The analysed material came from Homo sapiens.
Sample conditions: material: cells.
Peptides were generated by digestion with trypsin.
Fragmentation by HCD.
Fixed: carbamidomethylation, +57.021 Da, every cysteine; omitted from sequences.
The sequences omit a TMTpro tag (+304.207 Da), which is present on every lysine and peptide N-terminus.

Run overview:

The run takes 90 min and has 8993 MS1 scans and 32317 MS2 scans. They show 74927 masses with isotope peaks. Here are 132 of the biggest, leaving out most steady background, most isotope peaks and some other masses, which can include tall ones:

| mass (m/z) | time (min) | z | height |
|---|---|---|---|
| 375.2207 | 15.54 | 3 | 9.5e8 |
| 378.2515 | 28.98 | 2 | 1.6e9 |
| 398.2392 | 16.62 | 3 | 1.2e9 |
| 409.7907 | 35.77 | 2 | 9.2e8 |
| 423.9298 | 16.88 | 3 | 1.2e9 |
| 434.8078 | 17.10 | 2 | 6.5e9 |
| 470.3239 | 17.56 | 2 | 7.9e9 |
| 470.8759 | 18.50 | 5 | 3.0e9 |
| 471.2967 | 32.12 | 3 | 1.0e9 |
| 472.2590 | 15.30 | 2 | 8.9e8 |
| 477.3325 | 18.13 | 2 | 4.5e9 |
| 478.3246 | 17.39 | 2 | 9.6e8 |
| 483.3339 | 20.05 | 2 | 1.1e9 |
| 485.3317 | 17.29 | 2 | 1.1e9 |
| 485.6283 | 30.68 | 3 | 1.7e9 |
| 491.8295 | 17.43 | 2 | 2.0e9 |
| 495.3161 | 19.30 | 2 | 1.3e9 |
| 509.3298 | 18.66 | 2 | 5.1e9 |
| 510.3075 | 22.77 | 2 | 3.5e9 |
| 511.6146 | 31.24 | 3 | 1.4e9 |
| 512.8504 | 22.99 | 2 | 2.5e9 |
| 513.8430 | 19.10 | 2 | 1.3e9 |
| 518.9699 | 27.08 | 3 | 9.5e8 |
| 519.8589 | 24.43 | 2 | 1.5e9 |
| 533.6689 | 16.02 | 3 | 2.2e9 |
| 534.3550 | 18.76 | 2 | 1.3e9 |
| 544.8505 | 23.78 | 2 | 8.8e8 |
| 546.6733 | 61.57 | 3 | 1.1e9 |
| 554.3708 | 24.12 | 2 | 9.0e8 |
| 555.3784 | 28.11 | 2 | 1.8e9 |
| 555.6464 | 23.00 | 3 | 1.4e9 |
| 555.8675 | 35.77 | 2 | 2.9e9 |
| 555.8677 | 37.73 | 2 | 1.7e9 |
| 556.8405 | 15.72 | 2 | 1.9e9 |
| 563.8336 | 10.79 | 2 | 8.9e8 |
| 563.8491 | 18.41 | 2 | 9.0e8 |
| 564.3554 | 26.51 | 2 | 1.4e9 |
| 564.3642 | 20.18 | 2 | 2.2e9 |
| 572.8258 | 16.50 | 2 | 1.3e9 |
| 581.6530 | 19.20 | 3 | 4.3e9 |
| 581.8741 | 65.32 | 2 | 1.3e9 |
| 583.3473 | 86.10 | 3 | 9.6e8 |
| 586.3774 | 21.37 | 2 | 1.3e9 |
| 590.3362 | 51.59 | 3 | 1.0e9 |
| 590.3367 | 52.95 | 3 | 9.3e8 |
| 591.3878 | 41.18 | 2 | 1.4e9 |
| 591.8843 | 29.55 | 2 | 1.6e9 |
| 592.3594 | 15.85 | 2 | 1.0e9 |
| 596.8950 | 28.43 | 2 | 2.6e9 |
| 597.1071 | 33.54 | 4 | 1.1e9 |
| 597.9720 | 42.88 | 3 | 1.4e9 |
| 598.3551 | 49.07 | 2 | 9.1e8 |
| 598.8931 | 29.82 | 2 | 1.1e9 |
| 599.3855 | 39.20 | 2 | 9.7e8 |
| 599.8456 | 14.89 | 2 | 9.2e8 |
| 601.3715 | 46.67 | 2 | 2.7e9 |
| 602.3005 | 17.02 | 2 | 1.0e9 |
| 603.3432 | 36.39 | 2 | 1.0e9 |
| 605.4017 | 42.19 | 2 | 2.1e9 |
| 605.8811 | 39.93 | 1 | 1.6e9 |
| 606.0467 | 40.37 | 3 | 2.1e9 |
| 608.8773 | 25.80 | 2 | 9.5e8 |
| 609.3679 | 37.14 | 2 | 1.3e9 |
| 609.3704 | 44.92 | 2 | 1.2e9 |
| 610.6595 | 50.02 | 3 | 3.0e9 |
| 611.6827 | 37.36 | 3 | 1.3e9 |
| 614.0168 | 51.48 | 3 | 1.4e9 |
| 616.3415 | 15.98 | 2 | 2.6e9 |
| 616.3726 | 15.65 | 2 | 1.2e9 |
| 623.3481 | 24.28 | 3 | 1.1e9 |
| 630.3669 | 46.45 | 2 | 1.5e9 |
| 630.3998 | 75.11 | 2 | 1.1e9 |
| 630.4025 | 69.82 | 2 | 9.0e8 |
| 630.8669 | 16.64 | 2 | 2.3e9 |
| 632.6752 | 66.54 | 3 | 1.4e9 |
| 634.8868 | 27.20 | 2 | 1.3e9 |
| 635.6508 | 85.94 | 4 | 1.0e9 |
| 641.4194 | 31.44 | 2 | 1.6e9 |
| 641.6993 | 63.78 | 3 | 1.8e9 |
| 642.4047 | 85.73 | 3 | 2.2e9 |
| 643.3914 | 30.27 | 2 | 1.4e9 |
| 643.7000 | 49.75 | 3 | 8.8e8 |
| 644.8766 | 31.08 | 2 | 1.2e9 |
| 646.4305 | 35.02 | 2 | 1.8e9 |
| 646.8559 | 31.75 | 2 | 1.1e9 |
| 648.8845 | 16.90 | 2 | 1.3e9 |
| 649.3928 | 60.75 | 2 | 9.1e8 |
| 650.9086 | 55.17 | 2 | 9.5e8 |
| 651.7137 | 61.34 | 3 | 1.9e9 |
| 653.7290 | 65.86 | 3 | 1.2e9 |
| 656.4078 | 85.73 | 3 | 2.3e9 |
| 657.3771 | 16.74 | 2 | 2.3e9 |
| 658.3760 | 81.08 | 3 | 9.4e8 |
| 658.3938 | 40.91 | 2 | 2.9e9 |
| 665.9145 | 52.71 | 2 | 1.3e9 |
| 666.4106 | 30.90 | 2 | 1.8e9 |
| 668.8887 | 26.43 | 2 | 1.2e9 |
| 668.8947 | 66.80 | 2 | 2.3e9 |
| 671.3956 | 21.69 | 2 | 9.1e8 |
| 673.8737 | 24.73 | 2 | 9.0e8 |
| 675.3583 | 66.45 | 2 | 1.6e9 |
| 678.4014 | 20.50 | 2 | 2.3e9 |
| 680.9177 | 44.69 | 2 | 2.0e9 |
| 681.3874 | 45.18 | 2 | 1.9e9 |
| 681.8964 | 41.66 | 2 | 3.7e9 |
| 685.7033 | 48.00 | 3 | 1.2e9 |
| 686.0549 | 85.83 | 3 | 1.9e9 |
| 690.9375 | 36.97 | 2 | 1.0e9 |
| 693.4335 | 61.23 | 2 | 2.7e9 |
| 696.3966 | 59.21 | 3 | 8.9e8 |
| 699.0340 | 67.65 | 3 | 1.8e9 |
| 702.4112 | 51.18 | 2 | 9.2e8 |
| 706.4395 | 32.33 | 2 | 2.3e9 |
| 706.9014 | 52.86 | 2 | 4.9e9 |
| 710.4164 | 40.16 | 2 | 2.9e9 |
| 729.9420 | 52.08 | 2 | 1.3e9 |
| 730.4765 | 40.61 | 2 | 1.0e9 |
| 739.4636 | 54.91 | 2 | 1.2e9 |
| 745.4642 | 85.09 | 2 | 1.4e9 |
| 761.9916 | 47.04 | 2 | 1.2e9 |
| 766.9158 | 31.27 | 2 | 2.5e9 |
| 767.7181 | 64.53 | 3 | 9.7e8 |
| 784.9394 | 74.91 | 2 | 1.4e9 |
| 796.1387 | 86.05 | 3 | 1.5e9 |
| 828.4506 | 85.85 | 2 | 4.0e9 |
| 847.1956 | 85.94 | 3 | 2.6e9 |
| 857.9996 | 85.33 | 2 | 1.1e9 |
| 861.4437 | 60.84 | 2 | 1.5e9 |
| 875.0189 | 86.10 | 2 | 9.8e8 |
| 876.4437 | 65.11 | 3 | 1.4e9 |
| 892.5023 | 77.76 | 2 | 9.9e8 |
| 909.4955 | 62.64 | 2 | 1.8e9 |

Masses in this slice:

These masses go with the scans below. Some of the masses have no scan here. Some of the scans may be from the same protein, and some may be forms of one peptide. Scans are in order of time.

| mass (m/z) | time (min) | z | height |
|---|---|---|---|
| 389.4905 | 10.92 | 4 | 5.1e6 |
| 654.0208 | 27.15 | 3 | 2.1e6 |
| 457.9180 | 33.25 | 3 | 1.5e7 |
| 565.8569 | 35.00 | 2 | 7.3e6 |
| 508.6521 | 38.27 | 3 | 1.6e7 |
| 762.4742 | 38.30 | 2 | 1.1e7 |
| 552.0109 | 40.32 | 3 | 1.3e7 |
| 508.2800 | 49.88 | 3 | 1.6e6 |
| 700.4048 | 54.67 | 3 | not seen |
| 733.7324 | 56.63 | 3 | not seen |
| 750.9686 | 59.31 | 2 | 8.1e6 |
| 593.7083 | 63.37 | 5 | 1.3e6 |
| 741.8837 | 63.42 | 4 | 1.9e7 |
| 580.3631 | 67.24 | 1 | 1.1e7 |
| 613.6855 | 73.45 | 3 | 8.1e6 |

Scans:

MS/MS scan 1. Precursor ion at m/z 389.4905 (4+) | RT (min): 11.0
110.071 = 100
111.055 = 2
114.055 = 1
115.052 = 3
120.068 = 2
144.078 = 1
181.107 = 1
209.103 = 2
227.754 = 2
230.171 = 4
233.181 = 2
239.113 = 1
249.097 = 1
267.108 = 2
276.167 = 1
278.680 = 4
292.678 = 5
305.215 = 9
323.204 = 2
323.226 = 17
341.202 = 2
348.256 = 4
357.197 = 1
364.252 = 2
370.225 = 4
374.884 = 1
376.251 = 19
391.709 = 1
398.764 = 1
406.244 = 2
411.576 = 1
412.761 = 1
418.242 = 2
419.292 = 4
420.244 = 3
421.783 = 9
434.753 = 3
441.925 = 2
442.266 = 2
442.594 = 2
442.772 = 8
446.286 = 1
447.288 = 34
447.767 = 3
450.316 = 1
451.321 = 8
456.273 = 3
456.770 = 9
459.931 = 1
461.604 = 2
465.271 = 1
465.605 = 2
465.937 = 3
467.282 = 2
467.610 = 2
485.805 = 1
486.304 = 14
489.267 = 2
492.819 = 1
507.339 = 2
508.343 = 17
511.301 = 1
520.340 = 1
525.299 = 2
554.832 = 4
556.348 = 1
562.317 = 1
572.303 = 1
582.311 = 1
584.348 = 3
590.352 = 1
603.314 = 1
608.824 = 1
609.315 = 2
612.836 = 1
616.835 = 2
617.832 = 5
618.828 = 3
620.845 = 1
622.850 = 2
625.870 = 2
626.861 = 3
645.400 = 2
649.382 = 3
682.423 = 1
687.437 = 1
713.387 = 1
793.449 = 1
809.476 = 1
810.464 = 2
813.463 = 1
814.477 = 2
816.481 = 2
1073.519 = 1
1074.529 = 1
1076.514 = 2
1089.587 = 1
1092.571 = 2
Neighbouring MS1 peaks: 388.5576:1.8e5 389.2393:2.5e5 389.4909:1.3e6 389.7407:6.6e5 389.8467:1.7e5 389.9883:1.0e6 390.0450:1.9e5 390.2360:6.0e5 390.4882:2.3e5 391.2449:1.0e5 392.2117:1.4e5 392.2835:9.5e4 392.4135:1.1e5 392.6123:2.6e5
Rank 1: AAHNIHKR, probability 60%
Protein: Bargin (BARGIN, Q6ZT62) (or a close relative), if the peptide is right
Labelled peaks:
ion	m/z
H immonium	110.071
b2	447.288
b1	376.251
y5++	486.304
tag ion	305.215
b3++	292.678
y6+++	370.225
y6++	554.832
a2	419.292
a1	348.256
b3	584.348
b5++	406.244
AH internal	209.103
y7++	590.352
b5-H2O	793.449
AH-CO internal	181.107
a3	556.348

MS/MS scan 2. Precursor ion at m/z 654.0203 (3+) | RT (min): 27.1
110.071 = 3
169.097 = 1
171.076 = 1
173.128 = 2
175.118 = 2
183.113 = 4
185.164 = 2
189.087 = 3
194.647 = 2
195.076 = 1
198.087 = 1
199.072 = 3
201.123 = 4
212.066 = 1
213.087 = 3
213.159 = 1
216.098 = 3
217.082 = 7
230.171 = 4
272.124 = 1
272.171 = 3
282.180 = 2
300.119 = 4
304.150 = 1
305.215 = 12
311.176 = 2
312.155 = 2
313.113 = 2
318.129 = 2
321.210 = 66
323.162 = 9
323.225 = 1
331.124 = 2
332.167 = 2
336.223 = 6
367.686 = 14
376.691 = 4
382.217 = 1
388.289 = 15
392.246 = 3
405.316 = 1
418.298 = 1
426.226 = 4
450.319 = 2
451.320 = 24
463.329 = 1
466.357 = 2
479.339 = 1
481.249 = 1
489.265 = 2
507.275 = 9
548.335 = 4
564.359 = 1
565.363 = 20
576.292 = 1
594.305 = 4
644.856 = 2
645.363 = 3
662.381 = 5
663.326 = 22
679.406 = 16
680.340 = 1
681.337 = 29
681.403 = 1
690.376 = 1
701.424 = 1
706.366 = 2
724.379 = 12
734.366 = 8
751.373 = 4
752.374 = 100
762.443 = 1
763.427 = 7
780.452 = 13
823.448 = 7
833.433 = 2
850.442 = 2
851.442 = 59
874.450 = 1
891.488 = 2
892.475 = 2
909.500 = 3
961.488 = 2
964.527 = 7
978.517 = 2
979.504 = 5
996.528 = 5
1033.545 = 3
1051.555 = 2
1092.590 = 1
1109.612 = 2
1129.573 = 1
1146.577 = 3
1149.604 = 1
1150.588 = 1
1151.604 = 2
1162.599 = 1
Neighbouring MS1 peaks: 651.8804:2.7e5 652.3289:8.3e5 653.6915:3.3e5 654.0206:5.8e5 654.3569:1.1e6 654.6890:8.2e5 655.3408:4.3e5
Rank 1: SDSSAVLSETNNK, probability 99%
Protein: Uncharacterized protein C5orf34 (C5orf34, Q96MH7)
Labelled peaks:
ion	m/z
b5	752.374
b6	851.442
b4	681.337
y1	451.320
b4-H2O	663.326
y2	565.363
y3	679.406
y4	780.452
tag ion	305.215
a5	724.379
b2	507.275
b5-H2O	734.366
b7	964.527
SE internal	217.082
a6	823.448
y4-NH3	763.427
y3-NH3	662.381
y6	996.528
y6-NH3	979.504
b3	594.305
SET-H2O internal	300.119
y2-NH3	548.335
LS internal	201.123
LS-H2O internal	183.113
b8-H2O	1033.545
b1	392.246
SE-CO internal	189.087
TN internal	216.098
SE-H2O internal	199.072
y5	909.500
y5-NH3	892.475
b2-H2O	489.265
y6-H2O	978.517
b8	1051.555
y7	1109.612
b6-H2O	833.433
VL-CO internal	185.164
SET internal	318.129
y5-H2O	891.488
LS-CO internal	173.128
y4-H2O	762.443
y7-NH3	1092.590
b3-H2O	576.292
VL internal	213.159
y4-NH3++	382.217
b9-H2O	1162.599
TN-H2O internal	198.087

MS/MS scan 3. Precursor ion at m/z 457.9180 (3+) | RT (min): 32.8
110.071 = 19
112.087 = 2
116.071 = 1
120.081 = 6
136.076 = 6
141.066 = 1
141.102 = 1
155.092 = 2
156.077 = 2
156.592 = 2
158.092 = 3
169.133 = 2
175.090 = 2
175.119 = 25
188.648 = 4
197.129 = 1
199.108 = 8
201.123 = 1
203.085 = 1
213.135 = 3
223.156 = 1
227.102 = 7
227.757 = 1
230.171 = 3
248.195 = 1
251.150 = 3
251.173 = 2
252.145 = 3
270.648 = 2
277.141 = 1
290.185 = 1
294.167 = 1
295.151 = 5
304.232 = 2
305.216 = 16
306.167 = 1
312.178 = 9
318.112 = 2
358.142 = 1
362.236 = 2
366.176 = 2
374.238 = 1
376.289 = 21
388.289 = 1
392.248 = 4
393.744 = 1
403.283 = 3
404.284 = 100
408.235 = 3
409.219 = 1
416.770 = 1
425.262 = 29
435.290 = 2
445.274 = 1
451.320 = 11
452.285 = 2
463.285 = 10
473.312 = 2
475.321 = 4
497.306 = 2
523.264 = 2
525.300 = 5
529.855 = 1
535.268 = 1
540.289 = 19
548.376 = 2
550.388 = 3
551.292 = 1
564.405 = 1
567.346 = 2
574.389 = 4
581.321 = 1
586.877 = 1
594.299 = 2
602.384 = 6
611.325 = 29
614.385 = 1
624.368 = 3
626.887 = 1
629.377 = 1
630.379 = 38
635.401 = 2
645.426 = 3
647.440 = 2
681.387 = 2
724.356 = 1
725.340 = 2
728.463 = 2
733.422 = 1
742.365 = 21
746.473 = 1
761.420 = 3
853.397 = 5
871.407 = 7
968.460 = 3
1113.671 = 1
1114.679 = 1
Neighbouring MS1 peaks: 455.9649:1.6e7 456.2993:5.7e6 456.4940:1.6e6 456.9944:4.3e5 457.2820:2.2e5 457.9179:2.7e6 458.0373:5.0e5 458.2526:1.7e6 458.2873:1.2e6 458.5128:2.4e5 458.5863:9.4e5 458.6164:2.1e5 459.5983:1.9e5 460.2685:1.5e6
Rank 1: VPEMADLHR, probability 99%
Protein: Superkiller complex protein 2 (SKIC2, Q15477)
Labelled peaks:
ion	m/z
b1	404.284
b3	630.379
y5	611.325
y3	425.262
y1	175.119
a1	376.289
y6	742.365
y4	540.289
H immonium	110.071
tag ion	305.216
y2	312.178
PE-CO internal	199.108
y7	871.407
PE internal	227.102
a3	602.384
y2-NH3	295.151
y7-H2O	853.397
LH internal	251.150
b4	761.420
y1-NH3	158.092
y3++	213.135
y3-NH3	408.235
y8	968.460
y2++	156.592
y4-NH3	523.264
y5-NH3	594.299
MA-CO internal	175.090
y4++	270.648
DLH internal	366.176
MAD internal	318.112
y6-NH3	725.340
R-NH3 immonium	112.087
y5++	306.167
PEM internal	358.142
y2-H2O	294.167
MA internal	203.085
a4	733.422
y6-H2O	724.356
LH-CO internal	223.156

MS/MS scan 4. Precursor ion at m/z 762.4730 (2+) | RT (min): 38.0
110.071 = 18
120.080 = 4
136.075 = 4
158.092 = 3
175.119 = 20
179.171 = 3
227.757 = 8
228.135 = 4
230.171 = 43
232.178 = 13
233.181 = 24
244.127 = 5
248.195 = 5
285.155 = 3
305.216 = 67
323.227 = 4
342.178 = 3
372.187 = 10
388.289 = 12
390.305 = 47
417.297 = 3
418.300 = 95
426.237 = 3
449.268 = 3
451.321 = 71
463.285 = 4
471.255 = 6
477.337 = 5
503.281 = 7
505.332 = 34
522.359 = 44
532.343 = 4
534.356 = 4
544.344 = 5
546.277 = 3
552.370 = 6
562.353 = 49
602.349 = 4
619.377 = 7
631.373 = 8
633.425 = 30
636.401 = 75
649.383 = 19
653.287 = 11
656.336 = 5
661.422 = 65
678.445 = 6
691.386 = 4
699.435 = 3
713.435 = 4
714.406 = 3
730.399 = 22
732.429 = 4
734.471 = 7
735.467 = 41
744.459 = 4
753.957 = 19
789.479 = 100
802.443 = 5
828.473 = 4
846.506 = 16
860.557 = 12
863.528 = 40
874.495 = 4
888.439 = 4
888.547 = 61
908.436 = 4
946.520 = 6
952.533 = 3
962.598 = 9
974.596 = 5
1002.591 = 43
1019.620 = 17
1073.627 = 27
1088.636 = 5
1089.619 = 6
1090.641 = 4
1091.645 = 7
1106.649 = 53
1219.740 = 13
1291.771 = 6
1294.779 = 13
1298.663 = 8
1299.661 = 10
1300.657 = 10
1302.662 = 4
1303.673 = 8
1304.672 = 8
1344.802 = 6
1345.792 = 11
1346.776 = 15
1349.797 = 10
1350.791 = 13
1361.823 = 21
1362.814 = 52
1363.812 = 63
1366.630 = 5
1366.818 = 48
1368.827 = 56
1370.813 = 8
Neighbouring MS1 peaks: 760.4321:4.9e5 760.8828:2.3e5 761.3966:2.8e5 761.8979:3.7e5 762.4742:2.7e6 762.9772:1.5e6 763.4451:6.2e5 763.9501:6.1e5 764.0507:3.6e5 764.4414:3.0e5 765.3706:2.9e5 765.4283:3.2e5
Rank 1: ISGVQVNAK, probability 99%
Protein: Chromodomain-helicase-DNA-binding protein 1 (CHD1, O14646)
Labelled peaks:
ion	m/z
b5	789.479
b1	418.300
y3	636.401
y1	451.321
tag ion	305.216
b4	661.422
b6	888.547
y8	1106.649
b3	562.353
a1	390.305
y2	522.359
b7	1002.591
y4	735.467
y5	863.528
b2	505.332
a4	633.425
b8	1073.627
prec-NH3++	753.957
y7	1019.620
y5-NH3	846.506
a6	860.557
SGVQ internal	372.187
y6	962.598
y3-NH3	619.377
y8-NH3	1089.619
a7	974.596
b3-H2O	544.344
a2	477.337
SGV internal	244.127
y8-H2O	1088.636
VQ internal	228.135
a3	534.356
QVN internal	342.178
GVQ internal	285.155

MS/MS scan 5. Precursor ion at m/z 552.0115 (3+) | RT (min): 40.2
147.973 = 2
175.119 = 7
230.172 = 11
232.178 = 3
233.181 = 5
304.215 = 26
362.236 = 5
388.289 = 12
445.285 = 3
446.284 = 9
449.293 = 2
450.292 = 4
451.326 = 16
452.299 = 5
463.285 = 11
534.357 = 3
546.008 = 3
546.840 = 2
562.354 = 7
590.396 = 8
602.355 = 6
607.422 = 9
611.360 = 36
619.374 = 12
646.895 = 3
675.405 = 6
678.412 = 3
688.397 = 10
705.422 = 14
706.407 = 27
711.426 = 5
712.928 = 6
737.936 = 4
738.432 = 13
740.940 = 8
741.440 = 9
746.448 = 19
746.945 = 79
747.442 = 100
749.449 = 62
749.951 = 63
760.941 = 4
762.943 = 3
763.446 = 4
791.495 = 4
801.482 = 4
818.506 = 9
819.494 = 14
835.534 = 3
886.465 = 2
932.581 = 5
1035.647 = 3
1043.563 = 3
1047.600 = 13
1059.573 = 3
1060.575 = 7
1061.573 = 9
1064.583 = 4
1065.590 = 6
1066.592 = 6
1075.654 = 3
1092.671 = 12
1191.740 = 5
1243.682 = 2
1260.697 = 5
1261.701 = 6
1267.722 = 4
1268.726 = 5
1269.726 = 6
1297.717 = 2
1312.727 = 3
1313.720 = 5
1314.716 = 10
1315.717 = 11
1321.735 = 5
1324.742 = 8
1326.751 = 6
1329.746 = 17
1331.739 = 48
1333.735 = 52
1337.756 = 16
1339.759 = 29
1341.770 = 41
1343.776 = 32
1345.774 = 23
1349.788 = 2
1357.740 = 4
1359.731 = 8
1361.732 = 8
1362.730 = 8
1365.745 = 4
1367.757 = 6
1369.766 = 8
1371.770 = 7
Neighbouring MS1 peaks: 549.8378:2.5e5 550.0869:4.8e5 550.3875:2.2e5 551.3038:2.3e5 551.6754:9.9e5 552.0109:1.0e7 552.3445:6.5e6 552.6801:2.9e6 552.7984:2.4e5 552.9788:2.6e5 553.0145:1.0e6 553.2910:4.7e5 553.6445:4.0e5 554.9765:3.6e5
Rank 1: GTVGSILDRK, probability 99%
Protein: ATP-binding cassette sub-family E member 1 (ABCE1, P61221)
Labelled peaks:
ion	m/z
b5	706.407
y2++	304.215
y1	451.326
b6	819.494
y3-NH3	705.422
b8	1047.600
y7	1092.671
b4	619.374
b2	463.285
b5-H2O	688.397
y2	607.422
y4-NH3	818.506
y2-NH3	590.396
b3	562.354
b9++	602.355
y8	1191.740
b1	362.236
b7	932.581
b6-H2O	801.482
a6	791.495
y4	835.534
prec-H2O+++	546.008
a3	534.357
a5	678.412
y6	1035.647
y7-NH3	1075.654
y9++	646.895
y7++	546.840

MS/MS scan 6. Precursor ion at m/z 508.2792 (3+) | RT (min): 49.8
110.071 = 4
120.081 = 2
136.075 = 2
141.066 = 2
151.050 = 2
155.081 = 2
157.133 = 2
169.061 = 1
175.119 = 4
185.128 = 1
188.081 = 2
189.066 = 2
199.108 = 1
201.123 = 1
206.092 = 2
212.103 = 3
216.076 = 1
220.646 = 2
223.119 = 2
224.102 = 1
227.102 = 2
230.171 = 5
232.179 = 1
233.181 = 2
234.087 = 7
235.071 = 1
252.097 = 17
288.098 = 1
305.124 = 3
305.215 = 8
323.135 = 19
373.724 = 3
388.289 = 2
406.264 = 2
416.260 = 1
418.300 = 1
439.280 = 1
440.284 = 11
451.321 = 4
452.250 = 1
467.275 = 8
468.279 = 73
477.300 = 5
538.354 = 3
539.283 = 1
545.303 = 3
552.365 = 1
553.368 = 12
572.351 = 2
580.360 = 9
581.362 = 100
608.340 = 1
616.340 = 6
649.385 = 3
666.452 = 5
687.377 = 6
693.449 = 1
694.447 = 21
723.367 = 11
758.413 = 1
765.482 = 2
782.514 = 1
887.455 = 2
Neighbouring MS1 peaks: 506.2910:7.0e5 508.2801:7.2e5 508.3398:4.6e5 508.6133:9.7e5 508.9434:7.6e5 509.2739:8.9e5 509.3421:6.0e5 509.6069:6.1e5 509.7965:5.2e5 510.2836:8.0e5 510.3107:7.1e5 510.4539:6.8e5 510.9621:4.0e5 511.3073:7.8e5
Rank 1: TAMDLAAEQLR, probability 90%
Protein: Myotubularin-related protein 13 (SBF2, Q86WG5)
Labelled peaks:
ion	m/z
b4	723.367
tag ion	305.215
y6	687.377
y5	616.340
b2	477.300
y1	175.119
y4	545.303
b1	406.264
y3	416.260
b3	608.340

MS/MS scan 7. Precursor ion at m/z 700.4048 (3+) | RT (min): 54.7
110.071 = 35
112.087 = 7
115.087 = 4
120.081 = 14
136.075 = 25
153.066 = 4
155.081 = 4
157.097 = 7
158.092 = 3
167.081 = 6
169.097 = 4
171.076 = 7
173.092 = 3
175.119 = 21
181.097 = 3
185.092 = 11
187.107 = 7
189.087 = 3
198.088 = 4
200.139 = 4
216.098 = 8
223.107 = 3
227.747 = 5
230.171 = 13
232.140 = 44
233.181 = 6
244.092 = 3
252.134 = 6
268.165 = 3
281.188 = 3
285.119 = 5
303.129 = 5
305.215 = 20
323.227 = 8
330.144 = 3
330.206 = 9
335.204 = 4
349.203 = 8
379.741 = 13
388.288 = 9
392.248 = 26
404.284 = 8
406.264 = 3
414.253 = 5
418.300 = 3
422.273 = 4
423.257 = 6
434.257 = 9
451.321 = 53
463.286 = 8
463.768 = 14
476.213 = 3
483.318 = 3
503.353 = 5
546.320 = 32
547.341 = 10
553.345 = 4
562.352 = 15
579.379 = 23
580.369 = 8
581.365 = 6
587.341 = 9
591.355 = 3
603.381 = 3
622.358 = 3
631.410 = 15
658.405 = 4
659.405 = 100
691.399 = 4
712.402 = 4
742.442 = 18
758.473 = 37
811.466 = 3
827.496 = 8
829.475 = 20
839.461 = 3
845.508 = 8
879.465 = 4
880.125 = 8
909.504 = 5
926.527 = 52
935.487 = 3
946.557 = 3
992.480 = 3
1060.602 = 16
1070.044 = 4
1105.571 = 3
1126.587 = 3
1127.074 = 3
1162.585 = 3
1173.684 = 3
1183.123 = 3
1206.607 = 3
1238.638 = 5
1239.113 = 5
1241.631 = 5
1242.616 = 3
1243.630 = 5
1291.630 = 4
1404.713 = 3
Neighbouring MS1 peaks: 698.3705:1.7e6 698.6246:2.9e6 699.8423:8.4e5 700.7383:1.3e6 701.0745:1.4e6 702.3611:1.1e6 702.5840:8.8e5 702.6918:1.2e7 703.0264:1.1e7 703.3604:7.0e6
Rank 1: SPGIVSTNLPSYQK, probability 99%
Protein: Myotubularin-related protein 13 (SBF2, Q86WG5)
Labelled peaks:
ion	m/z
b4	659.405
y1	451.321
y5	926.527
b5	758.473
b3	546.320
b1	392.248
Y immonium	136.075
y2	579.379
y4	829.475
tag ion	305.215
y3	742.442
b8	1060.602
a4	631.410
y2-NH3	562.352
y5++	463.768
PS internal	185.092
b6-H2O	827.496
TN internal	216.098
b6	845.508
PS-CO internal	157.097
ST-H2O internal	171.076
VS internal	187.107
PS-H2O internal	167.081
STN internal	303.129
STN-H2O internal	285.119
y5-NH3	909.504
VS-H2O internal	169.097
TN-H2O internal	198.088
PG internal	155.081
b9	1173.684
y4-H2O	811.466
b7	946.557
PSYQ internal	476.213
ST internal	189.087
PGI internal	268.165

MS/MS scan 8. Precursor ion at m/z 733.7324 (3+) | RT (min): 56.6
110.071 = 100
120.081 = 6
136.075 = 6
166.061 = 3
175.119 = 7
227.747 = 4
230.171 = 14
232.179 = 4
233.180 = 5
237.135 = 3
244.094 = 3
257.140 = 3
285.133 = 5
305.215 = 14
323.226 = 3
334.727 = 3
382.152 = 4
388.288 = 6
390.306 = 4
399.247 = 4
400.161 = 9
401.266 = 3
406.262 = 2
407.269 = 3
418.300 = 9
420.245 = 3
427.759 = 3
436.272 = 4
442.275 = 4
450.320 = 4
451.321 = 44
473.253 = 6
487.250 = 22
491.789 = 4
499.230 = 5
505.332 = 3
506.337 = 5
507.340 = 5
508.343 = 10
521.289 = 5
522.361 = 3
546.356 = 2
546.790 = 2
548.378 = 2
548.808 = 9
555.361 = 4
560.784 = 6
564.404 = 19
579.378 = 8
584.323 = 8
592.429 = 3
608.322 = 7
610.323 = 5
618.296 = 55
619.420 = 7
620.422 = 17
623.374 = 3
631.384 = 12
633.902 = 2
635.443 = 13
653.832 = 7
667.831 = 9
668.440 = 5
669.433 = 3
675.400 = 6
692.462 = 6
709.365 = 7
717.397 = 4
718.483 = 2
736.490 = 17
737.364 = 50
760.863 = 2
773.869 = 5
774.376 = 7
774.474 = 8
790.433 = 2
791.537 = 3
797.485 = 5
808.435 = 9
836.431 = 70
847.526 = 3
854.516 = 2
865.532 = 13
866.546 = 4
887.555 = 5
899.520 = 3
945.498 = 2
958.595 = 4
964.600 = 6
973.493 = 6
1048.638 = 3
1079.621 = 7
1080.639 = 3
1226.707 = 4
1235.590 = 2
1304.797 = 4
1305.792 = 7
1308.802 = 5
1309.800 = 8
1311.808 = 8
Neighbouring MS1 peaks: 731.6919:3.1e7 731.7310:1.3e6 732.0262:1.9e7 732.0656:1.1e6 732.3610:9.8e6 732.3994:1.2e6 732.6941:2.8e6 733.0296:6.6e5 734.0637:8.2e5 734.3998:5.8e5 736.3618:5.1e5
Rank 1: SESEVHFDVETAIK, probability 99%
Protein: Vacuolar protein sorting-associated protein 11 homolog (VPS11, Q9H270)
Labelled peaks:
ion	m/z
H immonium	110.071
b5	836.431
b8++	618.296
b4	737.364
y1	451.321
b6++	487.250
y2	564.404
y4	736.490
tag ion	305.215
y5	865.532
y3	635.443
HFD internal	400.161
a5	808.435
b9++	667.831
a4	709.365
b3	608.322
y7	1079.621
b11-H2O++ isotope	774.376
b6	973.493
F immonium	120.081
b7++	560.784
y6	964.600
b2	521.289
VHFD internal	499.230
HF internal	285.133
b11-H2O++	773.869
y8	1226.707
HF-CO internal	257.140
y5-H2O	847.526
VH internal	237.135
b8	1235.590
y4-H2O	718.483
a6	945.498

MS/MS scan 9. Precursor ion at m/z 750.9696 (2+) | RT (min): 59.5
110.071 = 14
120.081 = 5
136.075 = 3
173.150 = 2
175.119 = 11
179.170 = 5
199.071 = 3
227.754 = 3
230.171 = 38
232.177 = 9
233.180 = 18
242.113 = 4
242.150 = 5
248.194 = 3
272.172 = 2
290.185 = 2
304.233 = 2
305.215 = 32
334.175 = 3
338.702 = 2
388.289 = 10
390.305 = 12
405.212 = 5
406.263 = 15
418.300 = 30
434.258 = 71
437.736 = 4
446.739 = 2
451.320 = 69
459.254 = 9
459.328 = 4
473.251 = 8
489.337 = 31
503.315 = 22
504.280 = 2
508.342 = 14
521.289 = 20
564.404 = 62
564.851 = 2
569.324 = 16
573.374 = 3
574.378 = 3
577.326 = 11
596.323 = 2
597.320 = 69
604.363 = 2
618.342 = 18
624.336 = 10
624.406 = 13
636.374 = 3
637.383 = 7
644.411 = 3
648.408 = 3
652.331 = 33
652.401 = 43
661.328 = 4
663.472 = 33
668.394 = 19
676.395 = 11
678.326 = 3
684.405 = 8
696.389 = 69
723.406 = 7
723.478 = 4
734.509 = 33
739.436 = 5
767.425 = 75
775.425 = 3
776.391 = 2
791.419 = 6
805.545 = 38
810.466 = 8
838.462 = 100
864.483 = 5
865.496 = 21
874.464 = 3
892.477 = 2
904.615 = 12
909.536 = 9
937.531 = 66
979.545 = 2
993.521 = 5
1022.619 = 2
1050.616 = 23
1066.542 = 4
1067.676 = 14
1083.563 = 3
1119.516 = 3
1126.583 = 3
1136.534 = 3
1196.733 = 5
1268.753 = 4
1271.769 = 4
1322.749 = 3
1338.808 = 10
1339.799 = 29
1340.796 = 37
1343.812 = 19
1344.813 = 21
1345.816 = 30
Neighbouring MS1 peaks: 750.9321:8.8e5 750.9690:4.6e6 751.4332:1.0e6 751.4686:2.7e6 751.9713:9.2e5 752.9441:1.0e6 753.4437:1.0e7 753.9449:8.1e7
Rank 1: EYVAAVLK, probability 99%
Protein: Vacuolar protein sorting-associated protein 11 homolog (VPS11, Q9H270)
Labelled peaks:
ion	m/z
b5	838.462
b4	767.425
b1	434.258
b2	597.320
y1	451.320
b3	696.389
b6	937.531
y2	564.404
y5	805.545
y4	734.509
y3	663.472
tag ion	305.215
b7	1050.616
a3	668.394
a2	569.324
a1	406.263
y7	1067.676
y6	904.615
a6	909.536
a5	810.466
VAA internal	242.150
a4	739.436
YVAA internal	405.212
Y immonium	136.075
YVA internal	334.175
a7	1022.619

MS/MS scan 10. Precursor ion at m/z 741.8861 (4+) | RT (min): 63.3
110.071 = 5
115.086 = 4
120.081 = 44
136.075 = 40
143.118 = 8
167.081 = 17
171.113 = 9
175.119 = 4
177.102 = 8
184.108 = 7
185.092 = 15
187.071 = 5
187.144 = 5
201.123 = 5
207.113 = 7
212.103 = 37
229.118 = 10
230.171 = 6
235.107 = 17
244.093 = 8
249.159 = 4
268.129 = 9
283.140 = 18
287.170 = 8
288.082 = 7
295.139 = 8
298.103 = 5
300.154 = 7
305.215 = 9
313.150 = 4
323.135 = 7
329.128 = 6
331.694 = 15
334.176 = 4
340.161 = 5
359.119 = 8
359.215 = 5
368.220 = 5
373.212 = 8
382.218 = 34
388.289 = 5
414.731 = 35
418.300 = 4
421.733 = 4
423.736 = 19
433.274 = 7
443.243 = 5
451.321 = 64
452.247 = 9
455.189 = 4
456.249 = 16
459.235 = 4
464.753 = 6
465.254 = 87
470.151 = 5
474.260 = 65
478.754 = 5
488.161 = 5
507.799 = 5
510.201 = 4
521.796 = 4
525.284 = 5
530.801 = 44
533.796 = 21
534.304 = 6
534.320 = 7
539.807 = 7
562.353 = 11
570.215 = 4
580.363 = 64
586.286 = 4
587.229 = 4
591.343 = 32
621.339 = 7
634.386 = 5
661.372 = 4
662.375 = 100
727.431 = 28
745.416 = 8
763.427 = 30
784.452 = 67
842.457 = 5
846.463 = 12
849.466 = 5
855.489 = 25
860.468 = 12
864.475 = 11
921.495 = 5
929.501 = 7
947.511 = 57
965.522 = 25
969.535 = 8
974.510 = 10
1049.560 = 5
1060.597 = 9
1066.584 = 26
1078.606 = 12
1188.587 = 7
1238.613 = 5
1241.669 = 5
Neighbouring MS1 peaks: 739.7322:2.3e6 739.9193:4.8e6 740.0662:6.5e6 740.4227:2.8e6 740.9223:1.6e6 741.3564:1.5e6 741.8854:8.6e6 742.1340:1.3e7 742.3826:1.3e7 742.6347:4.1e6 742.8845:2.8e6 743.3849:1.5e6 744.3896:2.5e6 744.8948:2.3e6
Rank 1: GATGATTTIYAVEADGDPNAGFEK, probability 99%
Protein: Chromodomain-helicase-DNA-binding protein 1 (CHD1, O14646)
Labelled peaks:
ion	m/z
b5	662.375
y4	784.452
y1	451.321
y2	580.363
b8-H2O	947.511
F immonium	120.081
Y immonium	136.075
PN internal	212.103
b4	591.343
b6	763.427
y3	727.431
y7	1066.584
y5	855.489
b8	965.522
y7++	533.796
PNA internal	283.140
YA internal	235.107
b7-H2O	846.463
b9	1078.606
b7	864.475
y2-H2O	562.353
VE internal	229.118
b9-H2O	1060.597
tag ion	305.215
AV internal	171.113
y6	969.535
b6-H2O	745.416
AV-CO internal	143.118
ADG internal	244.093
ADGD internal	359.119
YA-CO internal	207.113
DGD internal	288.082
AVE internal	300.154
PN-CO internal	184.108
b2	433.274
b3	534.320
b10	1241.669
PNAG internal	340.161
VE-CO internal	201.123
y7-NH3	1049.560
AD internal	187.071
y7-NH3++	525.284
a5	634.386
YAV internal	334.176

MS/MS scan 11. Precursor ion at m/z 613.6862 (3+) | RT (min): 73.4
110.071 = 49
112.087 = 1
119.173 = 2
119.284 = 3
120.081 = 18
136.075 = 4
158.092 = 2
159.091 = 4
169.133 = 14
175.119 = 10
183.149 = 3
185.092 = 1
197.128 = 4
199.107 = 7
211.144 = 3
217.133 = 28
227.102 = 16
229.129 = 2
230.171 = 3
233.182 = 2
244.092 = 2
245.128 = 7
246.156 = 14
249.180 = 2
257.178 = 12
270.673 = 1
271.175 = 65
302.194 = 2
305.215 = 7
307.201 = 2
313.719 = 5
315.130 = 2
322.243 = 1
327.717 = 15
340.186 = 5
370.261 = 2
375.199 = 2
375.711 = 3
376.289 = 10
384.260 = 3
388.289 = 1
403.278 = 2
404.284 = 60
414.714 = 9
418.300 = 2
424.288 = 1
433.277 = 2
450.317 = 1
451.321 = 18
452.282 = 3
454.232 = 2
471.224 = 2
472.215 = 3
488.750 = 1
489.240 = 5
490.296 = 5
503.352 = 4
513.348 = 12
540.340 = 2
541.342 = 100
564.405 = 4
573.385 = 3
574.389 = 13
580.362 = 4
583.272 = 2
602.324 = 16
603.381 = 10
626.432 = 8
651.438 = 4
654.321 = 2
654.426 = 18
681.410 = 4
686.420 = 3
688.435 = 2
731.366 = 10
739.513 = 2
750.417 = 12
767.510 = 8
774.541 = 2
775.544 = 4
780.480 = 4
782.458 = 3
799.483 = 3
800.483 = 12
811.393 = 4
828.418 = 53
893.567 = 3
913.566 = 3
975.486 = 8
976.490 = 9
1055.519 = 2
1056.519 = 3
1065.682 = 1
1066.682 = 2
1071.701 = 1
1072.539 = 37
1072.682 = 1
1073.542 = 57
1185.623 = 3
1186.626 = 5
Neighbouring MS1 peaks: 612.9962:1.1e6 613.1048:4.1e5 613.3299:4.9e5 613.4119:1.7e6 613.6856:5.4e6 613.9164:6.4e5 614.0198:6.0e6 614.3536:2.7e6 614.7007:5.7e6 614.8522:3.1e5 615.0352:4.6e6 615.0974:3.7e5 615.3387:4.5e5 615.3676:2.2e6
Rank 1: VHILPFPEINEAR, probability 99%
Protein: Myotubularin-related protein 13 (SBF2, Q86WG5)
Labelled peaks:
ion	m/z
b2	541.342
b2++	271.175
b1	404.284
y7	828.418
H immonium	110.071
y9	1072.539
b3	654.426
F immonium	120.081
PE internal	227.102
y5	602.324
b3++	327.717
y2	246.156
a2	513.348
y6	731.366
y1	175.119
a1	376.289
y7++	414.714
y8 isotope	976.490
b4	767.510
y8	975.486
a3	626.432
y4++	245.128
tag ion	305.215
PE-CO internal	199.107
PEI internal	340.186
y4	489.240
y7-NH3	811.393
b4++	384.260
y9-NH3 isotope	1056.519
LP internal	211.144
y4-NH3	472.215
LP-CO internal	183.149
y10	1185.623
NE internal	244.092
y9-NH3	1055.519
y1-NH3	158.092
PFPE internal	471.224
PEINE internal	583.272
PEIN internal	454.232
y2-NH3	229.129
NEA internal	315.130
y3	375.199
a4	739.513
R-NH3 immonium	112.087

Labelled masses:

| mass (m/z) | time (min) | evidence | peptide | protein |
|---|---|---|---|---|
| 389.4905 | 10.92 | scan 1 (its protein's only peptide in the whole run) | AAHNIHKR (uncertain) | BARGIN (or a close relative), if the peptide is right (rests on one peptide) |
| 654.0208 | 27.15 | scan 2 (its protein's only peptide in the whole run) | SDSSAVLSETNNK | C5orf34 (rests on one peptide) |
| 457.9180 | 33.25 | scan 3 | VPEMADLHR | SKIC2 |
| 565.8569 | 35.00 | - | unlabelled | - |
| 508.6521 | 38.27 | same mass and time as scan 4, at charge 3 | ISGVQVNAK | CHD1 |
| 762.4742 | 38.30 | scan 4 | ISGVQVNAK | CHD1 |
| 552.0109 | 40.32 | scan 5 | GTVGSILDRK | ABCE1 |
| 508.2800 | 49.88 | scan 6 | TAMDLAAEQLR | SBF2 |
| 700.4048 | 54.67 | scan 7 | SPGIVSTNLPSYQK | SBF2 |
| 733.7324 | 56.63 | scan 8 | SESEVHFDVETAIK | VPS11 |
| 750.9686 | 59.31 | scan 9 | EYVAAVLK | VPS11 |
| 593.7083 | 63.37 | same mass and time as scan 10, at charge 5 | GATGATTTIYAVEADGDPNAGFEK | CHD1 |
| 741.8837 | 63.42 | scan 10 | GATGATTTIYAVEADGDPNAGFEK | CHD1 |
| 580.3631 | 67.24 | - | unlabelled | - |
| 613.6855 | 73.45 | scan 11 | VHILPFPEINEAR | SBF2 |

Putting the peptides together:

- Scans 4 and 10: 2 peptides of Chromodomain-helicase-DNA-binding protein 1 (CHD1, O14646). These scans cover residues 286-309 and 1204-1212 of its 1710 residues.
- Scans 6, 7 and 11: 3 peptides of Myotubularin-related protein 13 (SBF2, Q86WG5). These scans cover residues 488-500, 712-722 and 1687-1700 of its 1849 residues.
- Scans 8 and 9: 2 peptides of Vacuolar protein sorting-associated protein 11 homolog (VPS11, Q9H270). These scans cover residues 478-491 and 736-743 of its 941 residues.